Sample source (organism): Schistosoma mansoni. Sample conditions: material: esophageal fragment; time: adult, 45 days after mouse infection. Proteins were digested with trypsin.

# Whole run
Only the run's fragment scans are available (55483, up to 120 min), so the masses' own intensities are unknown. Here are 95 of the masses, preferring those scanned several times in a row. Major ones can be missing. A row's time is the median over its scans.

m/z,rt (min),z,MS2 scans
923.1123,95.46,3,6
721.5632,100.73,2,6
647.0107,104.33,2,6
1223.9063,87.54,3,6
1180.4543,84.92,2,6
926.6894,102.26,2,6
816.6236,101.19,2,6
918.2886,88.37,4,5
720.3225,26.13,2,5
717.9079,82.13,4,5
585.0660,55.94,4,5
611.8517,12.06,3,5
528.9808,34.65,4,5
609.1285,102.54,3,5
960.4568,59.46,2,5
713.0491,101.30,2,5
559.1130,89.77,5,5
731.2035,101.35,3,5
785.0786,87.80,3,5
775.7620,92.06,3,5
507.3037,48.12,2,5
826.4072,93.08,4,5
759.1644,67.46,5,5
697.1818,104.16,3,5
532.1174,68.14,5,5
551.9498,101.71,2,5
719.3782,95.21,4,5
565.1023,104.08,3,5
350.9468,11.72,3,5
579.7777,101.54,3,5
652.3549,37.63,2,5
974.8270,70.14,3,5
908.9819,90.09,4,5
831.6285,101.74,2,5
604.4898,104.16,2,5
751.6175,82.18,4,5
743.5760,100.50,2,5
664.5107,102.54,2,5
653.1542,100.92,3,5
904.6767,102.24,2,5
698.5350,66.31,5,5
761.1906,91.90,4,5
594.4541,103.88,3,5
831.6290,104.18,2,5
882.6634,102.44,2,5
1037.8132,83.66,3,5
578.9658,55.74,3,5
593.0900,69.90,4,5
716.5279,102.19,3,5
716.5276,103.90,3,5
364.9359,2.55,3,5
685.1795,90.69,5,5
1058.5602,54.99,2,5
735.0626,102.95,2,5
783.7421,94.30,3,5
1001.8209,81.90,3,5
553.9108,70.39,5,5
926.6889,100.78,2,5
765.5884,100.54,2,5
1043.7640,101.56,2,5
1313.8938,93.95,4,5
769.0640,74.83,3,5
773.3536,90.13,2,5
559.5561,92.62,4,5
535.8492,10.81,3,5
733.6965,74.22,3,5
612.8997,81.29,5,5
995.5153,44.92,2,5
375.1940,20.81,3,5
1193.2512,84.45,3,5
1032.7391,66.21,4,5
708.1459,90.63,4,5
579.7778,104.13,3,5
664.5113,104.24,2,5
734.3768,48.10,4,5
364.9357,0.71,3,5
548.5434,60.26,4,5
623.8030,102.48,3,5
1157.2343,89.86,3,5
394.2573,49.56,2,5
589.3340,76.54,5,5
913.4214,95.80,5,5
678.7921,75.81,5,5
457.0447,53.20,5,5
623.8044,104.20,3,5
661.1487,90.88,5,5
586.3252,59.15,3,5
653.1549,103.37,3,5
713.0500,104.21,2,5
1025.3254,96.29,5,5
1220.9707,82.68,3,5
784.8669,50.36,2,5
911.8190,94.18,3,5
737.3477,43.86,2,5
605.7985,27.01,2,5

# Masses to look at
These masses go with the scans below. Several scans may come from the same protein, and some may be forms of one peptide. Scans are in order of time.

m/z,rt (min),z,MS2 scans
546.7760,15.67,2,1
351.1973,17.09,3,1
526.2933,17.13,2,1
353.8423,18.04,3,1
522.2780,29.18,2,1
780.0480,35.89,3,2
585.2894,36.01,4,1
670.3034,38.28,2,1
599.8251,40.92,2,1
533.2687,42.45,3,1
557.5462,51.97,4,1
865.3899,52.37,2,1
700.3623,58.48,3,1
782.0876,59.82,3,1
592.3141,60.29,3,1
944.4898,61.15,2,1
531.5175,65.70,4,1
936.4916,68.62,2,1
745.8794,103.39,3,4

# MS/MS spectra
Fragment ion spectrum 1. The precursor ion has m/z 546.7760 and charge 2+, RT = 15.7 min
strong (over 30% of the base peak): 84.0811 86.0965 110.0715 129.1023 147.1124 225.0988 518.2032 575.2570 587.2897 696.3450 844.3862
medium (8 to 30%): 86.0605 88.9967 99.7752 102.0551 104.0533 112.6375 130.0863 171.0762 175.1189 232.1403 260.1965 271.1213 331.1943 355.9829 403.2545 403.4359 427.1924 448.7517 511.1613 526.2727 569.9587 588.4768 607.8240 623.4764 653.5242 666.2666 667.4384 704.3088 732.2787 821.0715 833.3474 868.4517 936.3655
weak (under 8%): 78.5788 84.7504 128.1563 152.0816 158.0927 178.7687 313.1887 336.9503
Fragment ions:
mz,ion
147.1124,y1
260.1965,y2
868.4517,y8
225.0988,b2
704.3088,b7
833.3474,b8
129.1023,y1-H2O
130.0863,y1-NH3
84.0811,Imm-K-NH3
86.0965,Imm-L/I
102.0551,Imm-E
110.0715,Imm-H
Top candidate: HSHEAAAEIK
Confidence in the match: fairly high
Protein: Adenylosuccinate lyase (ASL, G4VQX9)

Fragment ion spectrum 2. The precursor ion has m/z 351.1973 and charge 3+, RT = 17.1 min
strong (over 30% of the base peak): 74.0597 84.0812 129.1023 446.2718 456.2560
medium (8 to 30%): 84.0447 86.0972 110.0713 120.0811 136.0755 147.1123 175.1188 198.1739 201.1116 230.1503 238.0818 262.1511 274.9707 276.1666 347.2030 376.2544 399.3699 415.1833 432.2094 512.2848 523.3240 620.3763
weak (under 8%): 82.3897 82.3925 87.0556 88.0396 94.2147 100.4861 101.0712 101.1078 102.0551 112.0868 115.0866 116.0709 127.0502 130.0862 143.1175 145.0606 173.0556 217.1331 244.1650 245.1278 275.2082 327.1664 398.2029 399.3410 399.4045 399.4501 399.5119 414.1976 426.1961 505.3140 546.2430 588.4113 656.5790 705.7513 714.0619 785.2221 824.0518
Fragment ions:
mz,ion
147.1123,y1
74.0597,y1 2+
275.2082,y2
376.2544,y3
523.3240,y4
620.3763,y5
230.1503,b2
432.2094,b4
129.1023,y1-H2O
130.0862,y1-NH3
505.3140,y4-H2O
414.1976,b4-H2O
415.1833,b4-NH3
101.1078,a1
84.0812,Imm-K-NH3
88.0396,Imm-D
120.0811,Imm-F
Top candidate: KTSDPFTKK
Confidence in the match: high
Protein: Small ribosomal subunit protein eS1 (G4M051)

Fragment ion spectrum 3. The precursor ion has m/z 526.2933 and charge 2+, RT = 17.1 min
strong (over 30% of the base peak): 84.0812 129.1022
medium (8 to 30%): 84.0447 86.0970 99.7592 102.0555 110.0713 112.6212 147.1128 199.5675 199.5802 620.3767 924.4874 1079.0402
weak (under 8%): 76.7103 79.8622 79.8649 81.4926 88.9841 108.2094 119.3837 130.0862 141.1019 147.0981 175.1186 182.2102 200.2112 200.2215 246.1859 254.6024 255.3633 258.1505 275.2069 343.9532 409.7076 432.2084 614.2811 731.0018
Same neutral mass as scan 2, at another charge and at about the same time. Shared peaks include that scan's b4, y1, y2 and y5.
Fragment ions:
mz,ion
147.1128,y1
275.2069,y2
620.3767,y5
432.2084,b4
129.1022,y1-H2O
130.0862,y1-NH3
84.0812,Imm-K-NH3
Top candidate: KTSDPFTKK
Confidence in the match: fairly high
Protein: Small ribosomal subunit protein eS1 (G4M051)

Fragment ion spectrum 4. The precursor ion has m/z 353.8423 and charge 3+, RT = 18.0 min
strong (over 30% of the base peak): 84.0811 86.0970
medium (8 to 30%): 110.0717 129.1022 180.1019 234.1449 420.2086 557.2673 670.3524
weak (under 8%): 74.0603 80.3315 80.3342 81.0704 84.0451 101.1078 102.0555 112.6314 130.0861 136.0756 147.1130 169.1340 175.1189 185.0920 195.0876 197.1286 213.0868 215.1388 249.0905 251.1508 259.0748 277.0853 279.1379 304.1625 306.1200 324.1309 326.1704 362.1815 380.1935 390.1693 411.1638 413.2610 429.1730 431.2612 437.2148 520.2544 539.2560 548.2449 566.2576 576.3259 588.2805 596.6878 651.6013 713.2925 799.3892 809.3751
Fragment ions:
mz,ion
147.1130,y1
74.0603,y1 2+
234.1449,y2
420.2086,y4
557.2673,y5
279.1379,y5 2+
670.3524,y6
799.3892,y7
390.1693,b3
129.1022,y1-H2O
130.0861,y1-NH3
539.2560,y5-H2O
197.1286,b2-CH4SO
326.1704,b3-CH4SO
195.0876,HG internal
249.0905,M(ox)E-CO internal
251.1508,LH internal
259.0748,M(ox)E-H2O internal
277.0853,M(ox)E internal
306.1200,HGE-H2O internal
324.1309,HGE internal
362.1815,ELH-H2O internal
380.1935,ELH internal
411.1638,HGES internal
437.2148,ELHG internal
84.0451,Imm-E-H2O
84.0811,Imm-K-NH3
86.0970,Imm-L/I
101.1078,Imm-K
102.0555,Imm-E
110.0717,Imm-H
Top candidate: LM(ox)ELHGESK
Confidence in the match: high
Protein: Small ribosomal subunit protein eS1 (G4M051)

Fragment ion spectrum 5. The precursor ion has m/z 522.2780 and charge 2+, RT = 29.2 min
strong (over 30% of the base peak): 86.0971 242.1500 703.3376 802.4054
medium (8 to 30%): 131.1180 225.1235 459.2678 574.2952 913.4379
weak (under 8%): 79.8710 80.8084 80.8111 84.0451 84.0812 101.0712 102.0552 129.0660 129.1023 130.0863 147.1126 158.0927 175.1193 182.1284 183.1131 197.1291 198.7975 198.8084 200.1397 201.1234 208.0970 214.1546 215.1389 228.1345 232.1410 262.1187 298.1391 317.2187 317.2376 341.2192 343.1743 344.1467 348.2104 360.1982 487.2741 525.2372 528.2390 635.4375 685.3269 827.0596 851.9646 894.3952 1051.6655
Fragment ions:
mz,ion
175.1193,y1
232.1410,y2
360.1982,y3
459.2678,y4
574.2952,y5
703.3376,y6
802.4054,y7
242.1500,b2
341.2192,b3
158.0927,y1-NH3
343.1743,y3-NH3
685.3269,y6-H2O
913.4379,y8-NH3
225.1235,b2-NH3
214.1546,a2
200.1397,QV-CO internal
228.1345,QV internal
344.1467,VED internal
84.0451,Imm-E-H2O
86.0971,Imm-L/I
101.0712,Imm-Q
102.0552,Imm-E
Top candidate: LQVEDVQGR
Confidence in the match: high
Protein: Small ribosomal subunit protein eS1 (G4M051)

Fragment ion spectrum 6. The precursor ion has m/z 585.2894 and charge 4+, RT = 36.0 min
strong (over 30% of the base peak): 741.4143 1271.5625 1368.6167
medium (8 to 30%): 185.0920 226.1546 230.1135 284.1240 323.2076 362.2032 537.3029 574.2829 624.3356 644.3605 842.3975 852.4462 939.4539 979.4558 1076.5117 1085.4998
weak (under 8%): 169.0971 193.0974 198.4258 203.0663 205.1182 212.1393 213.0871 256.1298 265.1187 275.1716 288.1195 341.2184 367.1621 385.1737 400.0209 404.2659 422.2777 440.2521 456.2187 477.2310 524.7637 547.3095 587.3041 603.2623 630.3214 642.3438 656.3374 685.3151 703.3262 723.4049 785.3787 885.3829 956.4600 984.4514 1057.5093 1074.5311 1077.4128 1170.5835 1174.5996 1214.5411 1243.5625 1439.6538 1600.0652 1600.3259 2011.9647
Fragment ions:
mz,ion
205.1182,y2
547.3095,y5
644.3605,y6
741.4143,y7
1170.5835,y10
2011.9647,y18
230.1135,b3
723.4049,y7-H2O
362.2032,y7-H2O 2+
852.4462,y8-H2O
939.4539,b10-NH3
284.1240,PGE internal
288.1195,GET internal
323.2076,PPK internal
385.1737,PGET internal
422.2777,PPKV internal
440.2521,PKVD internal
456.2187,SRPD internal
537.3029,PPKVD internal
624.3356,PPKVDS internal
Top candidate: SAAPGETVSRPDHYEPPKVDSV
Confidence in the match: fairly high
Protein: Small ribosomal subunit protein eS1 (G4M051)

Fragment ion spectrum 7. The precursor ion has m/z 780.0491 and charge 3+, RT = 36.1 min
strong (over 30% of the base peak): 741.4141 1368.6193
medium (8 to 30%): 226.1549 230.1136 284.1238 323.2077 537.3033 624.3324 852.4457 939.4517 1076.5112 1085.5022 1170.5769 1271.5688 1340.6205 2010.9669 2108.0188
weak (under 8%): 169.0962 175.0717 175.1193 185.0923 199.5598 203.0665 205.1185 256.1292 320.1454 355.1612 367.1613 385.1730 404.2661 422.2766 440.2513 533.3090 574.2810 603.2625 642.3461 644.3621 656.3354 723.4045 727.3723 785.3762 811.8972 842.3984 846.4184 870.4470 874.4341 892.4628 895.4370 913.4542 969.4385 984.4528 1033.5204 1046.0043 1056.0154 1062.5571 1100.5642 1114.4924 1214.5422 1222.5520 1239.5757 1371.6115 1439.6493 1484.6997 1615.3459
Same neutral mass as scan 6, in a different charge state and at about the same time. Recurring here: scan 6's b3, y2, y6, y7 and y10.
Fragment ions:
mz,ion
205.1185,y2
320.1454,y3
644.3621,y6
741.4141,y7
1033.5204,y9
1170.5769,y10
913.4542,y16 2+
230.1136,b3
723.4045,y7-H2O
852.4457,y8-H2O
1046.0043,y19-H2O 2+
939.4517,b10-NH3
284.1238,PGE internal
323.2077,PPK internal
355.1612,APGE internal
385.1730,PGET internal
422.2766,PPKV internal
440.2513,PKVD internal
537.3033,PPKVD internal
624.3324,PPKVDS internal
Top candidate: SAAPGETVSRPDHYEPPKVDSV
Confidence in the match: fairly high
Protein: Small ribosomal subunit protein eS1 (G4M051)

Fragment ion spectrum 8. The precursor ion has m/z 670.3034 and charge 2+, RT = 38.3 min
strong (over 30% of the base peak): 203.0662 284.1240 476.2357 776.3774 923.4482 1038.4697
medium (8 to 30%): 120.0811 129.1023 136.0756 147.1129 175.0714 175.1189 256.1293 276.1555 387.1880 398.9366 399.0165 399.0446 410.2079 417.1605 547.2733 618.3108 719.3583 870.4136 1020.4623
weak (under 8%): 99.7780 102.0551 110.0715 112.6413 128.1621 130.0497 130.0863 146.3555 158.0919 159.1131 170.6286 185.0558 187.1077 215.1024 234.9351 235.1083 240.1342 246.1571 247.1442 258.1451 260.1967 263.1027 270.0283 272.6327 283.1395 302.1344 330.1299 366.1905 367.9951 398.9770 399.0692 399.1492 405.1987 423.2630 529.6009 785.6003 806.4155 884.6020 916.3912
Fragment ions:
mz,ion
147.1129,y1
276.1555,y2
405.1987,y3
476.2357,y4
547.2733,y5
618.3108,y6
719.3583,y7
776.3774,y8
923.4482,y9
1038.4697,y10
203.0662,b2
302.1344,b3
417.1605,b4
129.1023,y1-H2O
130.0863,y1-NH3
258.1451,y2-H2O
387.1880,y3-H2O
1020.4623,y10-H2O
185.0558,b2-H2O
284.1240,b3-H2O
399.1492,b4-H2O
175.0714,a2
159.1131,SV-CO internal
187.1077,SV internal
215.1024,VD internal
235.1083,DF-CO internal
263.1027,DF internal
330.1299,AEE internal
102.0551,Imm-E
120.0811,Imm-F
Top candidate: DSVDFGTAAAEEK
Confidence in the match: high
Protein: Adenylosuccinate lyase (ASL, G4VQX9)

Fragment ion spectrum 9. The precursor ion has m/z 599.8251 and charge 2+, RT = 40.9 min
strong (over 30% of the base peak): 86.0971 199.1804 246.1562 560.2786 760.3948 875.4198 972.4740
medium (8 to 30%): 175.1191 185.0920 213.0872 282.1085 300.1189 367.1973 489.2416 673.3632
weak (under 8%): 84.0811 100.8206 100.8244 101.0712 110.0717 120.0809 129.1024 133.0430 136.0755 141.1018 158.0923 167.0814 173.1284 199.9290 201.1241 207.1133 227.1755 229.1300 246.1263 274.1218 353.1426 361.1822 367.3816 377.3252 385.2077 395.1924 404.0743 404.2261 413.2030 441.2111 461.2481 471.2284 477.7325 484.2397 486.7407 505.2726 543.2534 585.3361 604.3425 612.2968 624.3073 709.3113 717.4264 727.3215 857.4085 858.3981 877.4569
Fragment ions:
mz,ion
175.1191,y1
246.1562,y2
361.1822,y3
489.2416,y4
560.2786,y5
673.3632,y6
760.3948,y7
875.4198,y8
972.4740,y9
486.7407,y9 2+
227.1755,b2
158.0923,y1-NH3
229.1300,y2-NH3
471.2284,y4-H2O
543.2534,y5-NH3
857.4085,y8-H2O
858.3981,y8-NH3
477.7325,y9-H2O 2+
199.1804,a2
173.1284,SI-CO internal
185.0920,PD-CO internal
201.1241,SI internal
213.0872,PD internal
282.1085,PDS-H2O internal
300.1189,PDS internal
413.2030,IPDS internal
484.2397,PDSIA internal
612.2968,PDSIAQ internal
86.0971,Imm-L/I
101.0712,Imm-Q
Top candidate: LIPDSIAQDAR
Confidence in the match: high
Protein: Small ribosomal subunit protein eS1 (G4M051)

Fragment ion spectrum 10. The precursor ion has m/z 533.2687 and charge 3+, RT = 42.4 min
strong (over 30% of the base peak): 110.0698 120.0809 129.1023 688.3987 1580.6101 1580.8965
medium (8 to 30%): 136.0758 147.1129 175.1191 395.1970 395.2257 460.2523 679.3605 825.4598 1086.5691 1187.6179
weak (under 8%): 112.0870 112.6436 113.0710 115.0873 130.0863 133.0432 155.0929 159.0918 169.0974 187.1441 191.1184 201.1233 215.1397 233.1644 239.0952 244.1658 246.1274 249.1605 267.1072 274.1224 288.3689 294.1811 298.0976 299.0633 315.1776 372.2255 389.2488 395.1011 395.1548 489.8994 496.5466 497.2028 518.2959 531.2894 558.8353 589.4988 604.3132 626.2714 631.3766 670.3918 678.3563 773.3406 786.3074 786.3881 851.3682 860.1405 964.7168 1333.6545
Fragment ions:
mz,ion
175.1191,y1
389.2488,y3
518.2959,y4
631.3766,y5
688.3987,y6
825.4598,y7
1086.5691,y9
1187.6179,y10
298.0976,b2
626.2714,b5
773.3406,b6
372.2255,y3-NH3
670.3918,y6-H2O
187.1441,LT-CO internal
215.1397,LT internal
246.1274,C(cam)L-CO internal
274.1224,C(cam)L internal
110.0698,Imm-H
112.0870,Imm-R-NH3
120.0809,Imm-F
133.0432,Imm-C(cam)
Top candidate: HC(cam)LTNFHGLELTR
Confidence in the match: high
Protein: Small ribosomal subunit protein eS1 (G4M051)

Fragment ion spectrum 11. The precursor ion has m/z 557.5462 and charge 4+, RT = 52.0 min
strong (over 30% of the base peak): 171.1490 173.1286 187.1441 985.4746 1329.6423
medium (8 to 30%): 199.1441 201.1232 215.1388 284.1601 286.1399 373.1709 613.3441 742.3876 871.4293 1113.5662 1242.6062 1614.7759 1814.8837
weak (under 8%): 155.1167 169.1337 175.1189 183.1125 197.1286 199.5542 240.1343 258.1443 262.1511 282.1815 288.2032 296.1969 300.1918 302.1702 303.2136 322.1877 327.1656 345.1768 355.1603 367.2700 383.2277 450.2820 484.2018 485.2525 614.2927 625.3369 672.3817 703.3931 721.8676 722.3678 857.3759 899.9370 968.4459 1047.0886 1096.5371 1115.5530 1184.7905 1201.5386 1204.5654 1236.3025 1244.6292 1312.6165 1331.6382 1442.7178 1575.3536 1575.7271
Fragment ions:
mz,ion
303.2136,y2
450.2820,y3
613.3441,y4
742.3876,y5
871.4293,y6
985.4746,y7
1113.5662,y8
1242.6062,y9
1329.6423,y10
1442.7178,y11
721.8676,y11 2+
1614.7759,y13
1814.8837,y15
199.1441,b2
300.1918,b3
968.4459,y7-NH3
1096.5371,y8-NH3
1312.6165,y10-NH3
282.1815,b3-H2O
171.1490,a2
173.1286,VT-CO internal
183.1125,VT-H2O internal
187.1441,TL-CO internal
197.1286,TL-H2O internal
201.1232,VT internal
215.1388,TL internal
240.1343,EK-H2O internal
258.1443,EK internal
284.1601,TLS-H2O internal
286.1399,LGD internal
302.1702,TLS internal
327.1656,SEK-H2O internal
345.1768,SEK internal
373.1709,SLGD internal
Top candidate: VVTLSLGDLSEKNEEYFRK
Confidence in the match: high
Protein: Small ribosomal subunit protein eS1 (G4M051)

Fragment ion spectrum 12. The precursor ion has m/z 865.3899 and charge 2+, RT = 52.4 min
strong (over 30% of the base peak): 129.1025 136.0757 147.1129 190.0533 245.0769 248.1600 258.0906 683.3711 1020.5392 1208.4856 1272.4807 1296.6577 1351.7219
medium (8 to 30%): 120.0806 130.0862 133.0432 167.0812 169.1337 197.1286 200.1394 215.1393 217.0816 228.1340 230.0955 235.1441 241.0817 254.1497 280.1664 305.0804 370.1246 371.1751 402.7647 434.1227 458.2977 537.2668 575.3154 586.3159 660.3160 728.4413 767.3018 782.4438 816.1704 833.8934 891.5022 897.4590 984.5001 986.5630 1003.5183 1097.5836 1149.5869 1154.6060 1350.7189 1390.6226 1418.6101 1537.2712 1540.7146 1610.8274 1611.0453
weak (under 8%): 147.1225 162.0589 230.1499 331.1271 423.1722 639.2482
Fragment ions:
mz,ion
147.1129,y1
248.1600,y2
458.2977,y4
728.4413,y6
891.5022,y7
1020.5392,y8
1149.5869,y9
1296.6577,y10
1540.7146,y12
190.0533,b1
305.0804,b2
434.1227,b3
1272.4807,b9
129.1025,y1-H2O
130.0862,y1-NH3
230.1499,y2-H2O
1003.5183,y8-NH3
241.0817,b2-CH4SO
370.1246,b3-CH4SO
1208.4856,b9-CH4SO
162.0589,a1
120.0806,Imm-F
136.0757,Imm-Y
Top candidate: (ac)-M(ox)DEFEEYRNPLTK
Confidence in the match: high
Protein: Adenylosuccinate lyase (ASL, G4VQX9)

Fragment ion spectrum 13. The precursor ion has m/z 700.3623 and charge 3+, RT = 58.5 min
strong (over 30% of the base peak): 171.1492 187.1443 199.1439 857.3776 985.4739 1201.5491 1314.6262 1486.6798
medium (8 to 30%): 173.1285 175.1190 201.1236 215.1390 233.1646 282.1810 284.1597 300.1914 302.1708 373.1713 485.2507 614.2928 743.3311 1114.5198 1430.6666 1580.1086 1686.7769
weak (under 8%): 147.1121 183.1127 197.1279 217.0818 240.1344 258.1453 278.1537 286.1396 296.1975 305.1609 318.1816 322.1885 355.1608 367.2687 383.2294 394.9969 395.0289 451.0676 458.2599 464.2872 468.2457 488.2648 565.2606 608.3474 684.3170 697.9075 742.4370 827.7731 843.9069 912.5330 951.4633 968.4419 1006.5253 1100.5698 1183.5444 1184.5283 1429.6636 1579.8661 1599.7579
Relative to scan 11, this peptide measures about 128.09 Da lighter. Recurring here: scan 11's b2 and b3. Moved by the same mass: scan 11's y2 to 175.1190 (y1 here), y3 to 322.1885 (y2 here), y4 to 485.2507 (y3 here), y5 to 614.2928 (y4 here), y6 to 743.3311 (y5 here).
Fragment ions:
mz,ion
175.1190,y1
322.1885,y2
485.2507,y3
614.2928,y4
743.3311,y5
857.3776,y6
985.4739,y7
1114.5198,y8
1201.5491,y9
1314.6262,y10
1429.6636,y11
1486.6798,y12
1599.7579,y13
843.9069,y14 2+
199.1439,b2
300.1914,b3
305.1609,y2-NH3
968.4419,y7-NH3
1183.5444,y9-H2O
1184.5283,y9-NH3
282.1810,b3-H2O
171.1492,a2
173.1285,VT-CO internal
183.1127,VT-H2O internal
187.1443,TL-CO internal
197.1279,TL-H2O internal
201.1236,VT internal
215.1390,TL internal
217.0818,SE internal
240.1344,EK-H2O internal
258.1453,EK internal
284.1597,TLS-H2O internal
286.1396,LGD internal
302.1708,TLS internal
373.1713,SLGD internal
458.2599,LSEK internal
Top candidate: VVTLSLGDLSEKNEEYFR
Confidence in the match: high
Protein: Small ribosomal subunit protein eS1 (G4M051)

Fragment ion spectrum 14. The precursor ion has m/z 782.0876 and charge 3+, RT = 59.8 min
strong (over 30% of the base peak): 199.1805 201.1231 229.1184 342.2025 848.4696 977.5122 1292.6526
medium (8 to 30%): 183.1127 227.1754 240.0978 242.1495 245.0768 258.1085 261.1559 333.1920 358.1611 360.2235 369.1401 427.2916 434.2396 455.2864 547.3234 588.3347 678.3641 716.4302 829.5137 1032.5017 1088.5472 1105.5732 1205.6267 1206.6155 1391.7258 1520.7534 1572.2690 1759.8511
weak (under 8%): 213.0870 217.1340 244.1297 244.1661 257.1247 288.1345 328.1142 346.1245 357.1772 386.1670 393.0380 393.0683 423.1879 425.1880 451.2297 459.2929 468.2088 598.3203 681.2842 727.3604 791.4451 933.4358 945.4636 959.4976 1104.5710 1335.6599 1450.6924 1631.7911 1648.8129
Fragment ions:
mz,ion
261.1559,y2
360.2235,y3
459.2929,y4
588.3347,y5
716.4302,y6
829.5137,y7
1104.5710,y9
1205.6267,y10
1292.6526,y11
1391.7258,y12
1520.7534,y13
1648.8129,y14
227.1754,b2
342.2025,b3
455.2864,b4
244.1297,y2-NH3
1631.7911,y14-NH3
1759.8511,y15-NH3
199.1805,a2
427.2916,a4
201.1231,ID-CO internal
229.1184,ID internal
240.0978,QE-H2O internal
242.1495,IQ internal
257.1247,QQ internal
258.1085,QE internal
357.1772,QEV internal
386.1670,QQE internal
Top candidate: LIDIIQQEVSTC(cam)DLKEVVNK
Confidence in the match: high
Protein: Small ribosomal subunit protein eS1 (G4M051)

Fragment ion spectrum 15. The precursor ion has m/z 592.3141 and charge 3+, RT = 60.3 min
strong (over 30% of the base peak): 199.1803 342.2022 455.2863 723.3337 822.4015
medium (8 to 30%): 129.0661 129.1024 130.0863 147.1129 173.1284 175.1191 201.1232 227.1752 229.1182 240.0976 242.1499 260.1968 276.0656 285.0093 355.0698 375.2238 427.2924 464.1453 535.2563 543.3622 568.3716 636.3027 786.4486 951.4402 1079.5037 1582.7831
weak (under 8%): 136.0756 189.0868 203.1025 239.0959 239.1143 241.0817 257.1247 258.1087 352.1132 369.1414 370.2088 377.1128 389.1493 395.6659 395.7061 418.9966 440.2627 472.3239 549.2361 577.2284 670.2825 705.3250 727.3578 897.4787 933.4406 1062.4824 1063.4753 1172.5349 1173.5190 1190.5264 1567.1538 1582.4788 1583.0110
Against scan 14, this peptide measures about 569.32 Da lighter. Shared peaks include that scan's b2, b3 and b4. Moved by the same mass: scan 14's y6 to 147.1129 (y1 here), y7 to 260.1968 (y2 here), y9 to 535.2563 (y4 here), y10 to 636.3027 (y5 here), y11 to 723.3337 (y6 here).
Fragment ions:
mz,ion
147.1129,y1
260.1968,y2
375.2238,y3
535.2563,y4
636.3027,y5
723.3337,y6
822.4015,y7
951.4402,y8
1079.5037,y9
227.1752,b2
342.2022,b3
455.2863,b4
568.3716,b5
129.1024,y1-H2O
130.0863,y1-NH3
705.3250,y6-H2O
933.4406,y8-H2O
1062.4824,y9-NH3
1190.5264,y10-NH3
199.1803,a2
427.2924,a4
189.0868,ST internal
201.1232,ID-CO internal
229.1182,ID internal
240.0976,QE-H2O internal
242.1499,IQ internal
257.1247,QQ internal
258.1087,QE internal
276.0656,C(cam)D internal
370.2088,IQQ internal
377.1128,TC(cam)D internal
389.1493,C(cam)DL internal
464.1453,STC(cam)D internal
Top candidate: LIDIIQQEVSTC(cam)DLK
Confidence in the match: high
Protein: Small ribosomal subunit protein eS1 (G4M051)

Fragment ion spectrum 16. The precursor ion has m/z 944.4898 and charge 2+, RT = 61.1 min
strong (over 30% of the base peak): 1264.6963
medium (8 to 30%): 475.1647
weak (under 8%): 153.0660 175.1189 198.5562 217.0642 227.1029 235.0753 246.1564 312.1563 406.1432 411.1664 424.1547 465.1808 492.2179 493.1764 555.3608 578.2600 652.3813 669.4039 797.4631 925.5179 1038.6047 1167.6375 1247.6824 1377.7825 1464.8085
Fragment ions:
mz,ion
175.1189,y1
246.1564,y2
555.3608,y5
669.4039,y6
797.4631,y7
925.5179,y8
1038.6047,y9
1167.6375,y10
1264.6963,y11
1377.7825,y12
1464.8085,y13
424.1547,b3
652.3813,y6-NH3
1247.6824,y11-NH3
406.1432,b3-H2O
493.1764,b4-H2O
217.0642,M(ox)S-H2O internal
227.1029,PE internal
235.0753,M(ox)S internal
Top candidate: EFM(ox)SLPELQQNPLVAR
Confidence in the match: high
Protein: Putative calcineurin B (G4VPT6)

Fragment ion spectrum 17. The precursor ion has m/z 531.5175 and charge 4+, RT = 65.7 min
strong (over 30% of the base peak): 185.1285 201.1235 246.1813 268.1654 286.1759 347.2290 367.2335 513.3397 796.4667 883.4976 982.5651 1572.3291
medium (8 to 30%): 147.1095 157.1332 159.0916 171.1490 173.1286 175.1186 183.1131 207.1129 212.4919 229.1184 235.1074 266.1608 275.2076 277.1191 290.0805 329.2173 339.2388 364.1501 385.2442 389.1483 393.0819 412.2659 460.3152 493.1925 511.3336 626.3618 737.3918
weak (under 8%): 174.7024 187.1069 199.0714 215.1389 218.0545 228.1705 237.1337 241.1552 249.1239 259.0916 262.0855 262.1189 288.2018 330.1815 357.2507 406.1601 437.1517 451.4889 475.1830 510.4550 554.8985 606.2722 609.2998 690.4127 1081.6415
Fragment ions:
mz,ion
275.2076,y2
412.2659,y3
511.3336,y4
626.3618,y5
796.4667,y7
266.1608,y7 3+
883.4976,y8
982.5651,y9
1081.6415,y10
201.1235,b2
606.2722,b5
183.1131,b2-H2O
330.1815,b3-H2O
173.1286,a2
268.1654,VVS-H2O internal
286.1759,VVS internal
364.1501,SFE internal
389.1483,C(cam)EV internal
406.1601,FEE internal
437.1517,EFC(cam) internal
493.1925,SFEE internal
Top candidate: ISFEEFC(cam)EVVSGLDVHKK
Confidence in the match: high
Protein: Putative calcineurin B (G4VPT6)

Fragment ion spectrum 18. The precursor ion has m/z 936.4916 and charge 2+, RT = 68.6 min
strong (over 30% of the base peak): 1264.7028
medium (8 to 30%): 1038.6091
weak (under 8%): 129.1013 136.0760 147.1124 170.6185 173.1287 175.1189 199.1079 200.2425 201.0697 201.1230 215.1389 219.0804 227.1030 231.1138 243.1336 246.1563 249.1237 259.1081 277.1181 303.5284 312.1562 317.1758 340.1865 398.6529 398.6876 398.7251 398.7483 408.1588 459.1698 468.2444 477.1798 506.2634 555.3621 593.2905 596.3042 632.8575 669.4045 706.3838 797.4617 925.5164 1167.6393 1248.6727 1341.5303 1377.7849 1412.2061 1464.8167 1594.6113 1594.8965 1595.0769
Relative to scan 16, this peptide measures about 16.00 Da lighter. The peaks in common include scan 16's y6, y7, y8, y9, y10, y11, y12 and y13. Shifted by that mass: scan 16's b3 to 408.1588.
Fragment ions:
mz,ion
175.1189,y1
246.1563,y2
555.3621,y5
669.4045,y6
797.4617,y7
925.5164,y8
1038.6091,y9
1167.6393,y10
1264.7028,y11
632.8575,y11 2+
1377.7849,y12
1464.8167,y13
277.1181,b2
408.1588,b3
259.1081,b2-H2O
477.1798,b4-H2O
249.1237,a2
173.1287,SL-CO internal
199.1079,PE-CO internal
201.0697,MS-H2O internal
201.1230,SL internal
215.1389,EL-CO internal
219.0804,MS internal
227.1030,PE internal
243.1336,EL internal
340.1865,LPE internal
468.2444,PELQ internal
596.3042,PELQQ internal
Top candidate: EFMSLPELQQNPLVAR
Confidence in the match: high
Protein: Putative calcineurin B (G4VPT6)

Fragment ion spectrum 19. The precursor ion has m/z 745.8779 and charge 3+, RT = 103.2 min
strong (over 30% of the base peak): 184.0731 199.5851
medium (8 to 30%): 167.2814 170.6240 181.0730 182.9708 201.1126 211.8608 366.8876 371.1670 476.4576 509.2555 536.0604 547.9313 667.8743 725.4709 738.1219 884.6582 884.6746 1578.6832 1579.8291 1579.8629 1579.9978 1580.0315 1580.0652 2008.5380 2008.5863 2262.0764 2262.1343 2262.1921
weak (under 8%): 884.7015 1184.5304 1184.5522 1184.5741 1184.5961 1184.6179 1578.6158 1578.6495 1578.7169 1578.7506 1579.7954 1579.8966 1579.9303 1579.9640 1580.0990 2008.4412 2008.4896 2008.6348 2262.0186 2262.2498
Fragment ions: -
Top candidate: no reliable match

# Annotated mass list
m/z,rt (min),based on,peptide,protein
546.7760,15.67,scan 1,HSHEAAAEIK,ASL
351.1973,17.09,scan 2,KTSDPFTKK,Small ribosomal subunit protein eS1 (G4M051)
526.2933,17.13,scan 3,KTSDPFTKK,Small ribosomal subunit protein eS1 (G4M051)
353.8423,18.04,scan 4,LM(ox)ELHGESK,Small ribosomal subunit protein eS1 (G4M051)
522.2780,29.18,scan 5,LQVEDVQGR,Small ribosomal subunit protein eS1 (G4M051)
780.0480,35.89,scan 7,SAAPGETVSRPDHYEPPKVDSV,Small ribosomal subunit protein eS1 (G4M051)
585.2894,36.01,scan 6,SAAPGETVSRPDHYEPPKVDSV,Small ribosomal subunit protein eS1 (G4M051)
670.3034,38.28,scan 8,DSVDFGTAAAEEK,ASL
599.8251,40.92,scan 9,LIPDSIAQDAR,Small ribosomal subunit protein eS1 (G4M051)
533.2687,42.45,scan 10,HC(cam)LTNFHGLELTR,Small ribosomal subunit protein eS1 (G4M051)
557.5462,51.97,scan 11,VVTLSLGDLSEKNEEYFRK,Small ribosomal subunit protein eS1 (G4M051)
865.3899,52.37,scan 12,(ac)-M(ox)DEFEEYRNPLTK,ASL
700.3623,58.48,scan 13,VVTLSLGDLSEKNEEYFR,Small ribosomal subunit protein eS1 (G4M051)
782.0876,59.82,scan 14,LIDIIQQEVSTC(cam)DLKEVVNK,Small ribosomal subunit protein eS1 (G4M051)
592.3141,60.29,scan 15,LIDIIQQEVSTC(cam)DLK,Small ribosomal subunit protein eS1 (G4M051)
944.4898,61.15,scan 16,EFM(ox)SLPELQQNPLVAR,Putative calcineurin B (G4VPT6)
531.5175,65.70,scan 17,ISFEEFC(cam)EVVSGLDVHKK,Putative calcineurin B (G4VPT6)
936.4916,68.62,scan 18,EFMSLPELQQNPLVAR,Putative calcineurin B (G4VPT6)
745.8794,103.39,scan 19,not assigned,-

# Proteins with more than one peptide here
- Scans 1, 8 and 12: 3 peptides of Adenylosuccinate lyase (ASL, G4VQX9). These scans cover residues 1-13, 64-76 and 402-411 of its 480 residues.
- Scans 2, 3, 4, 5, 6, 7, 9, 10, 11, 13, 14 and 15: 10 peptides of Small ribosomal subunit protein eS1 (G4M051). These scans cover residues 20-28, 66-84, 87-108, 169-199 and 229-259 of its 259 residues.
- Scans 16, 17 and 18: 2 peptides of Putative calcineurin B (G4VPT6). These scans cover residues 41-56 and 147-164 of its 169 residues.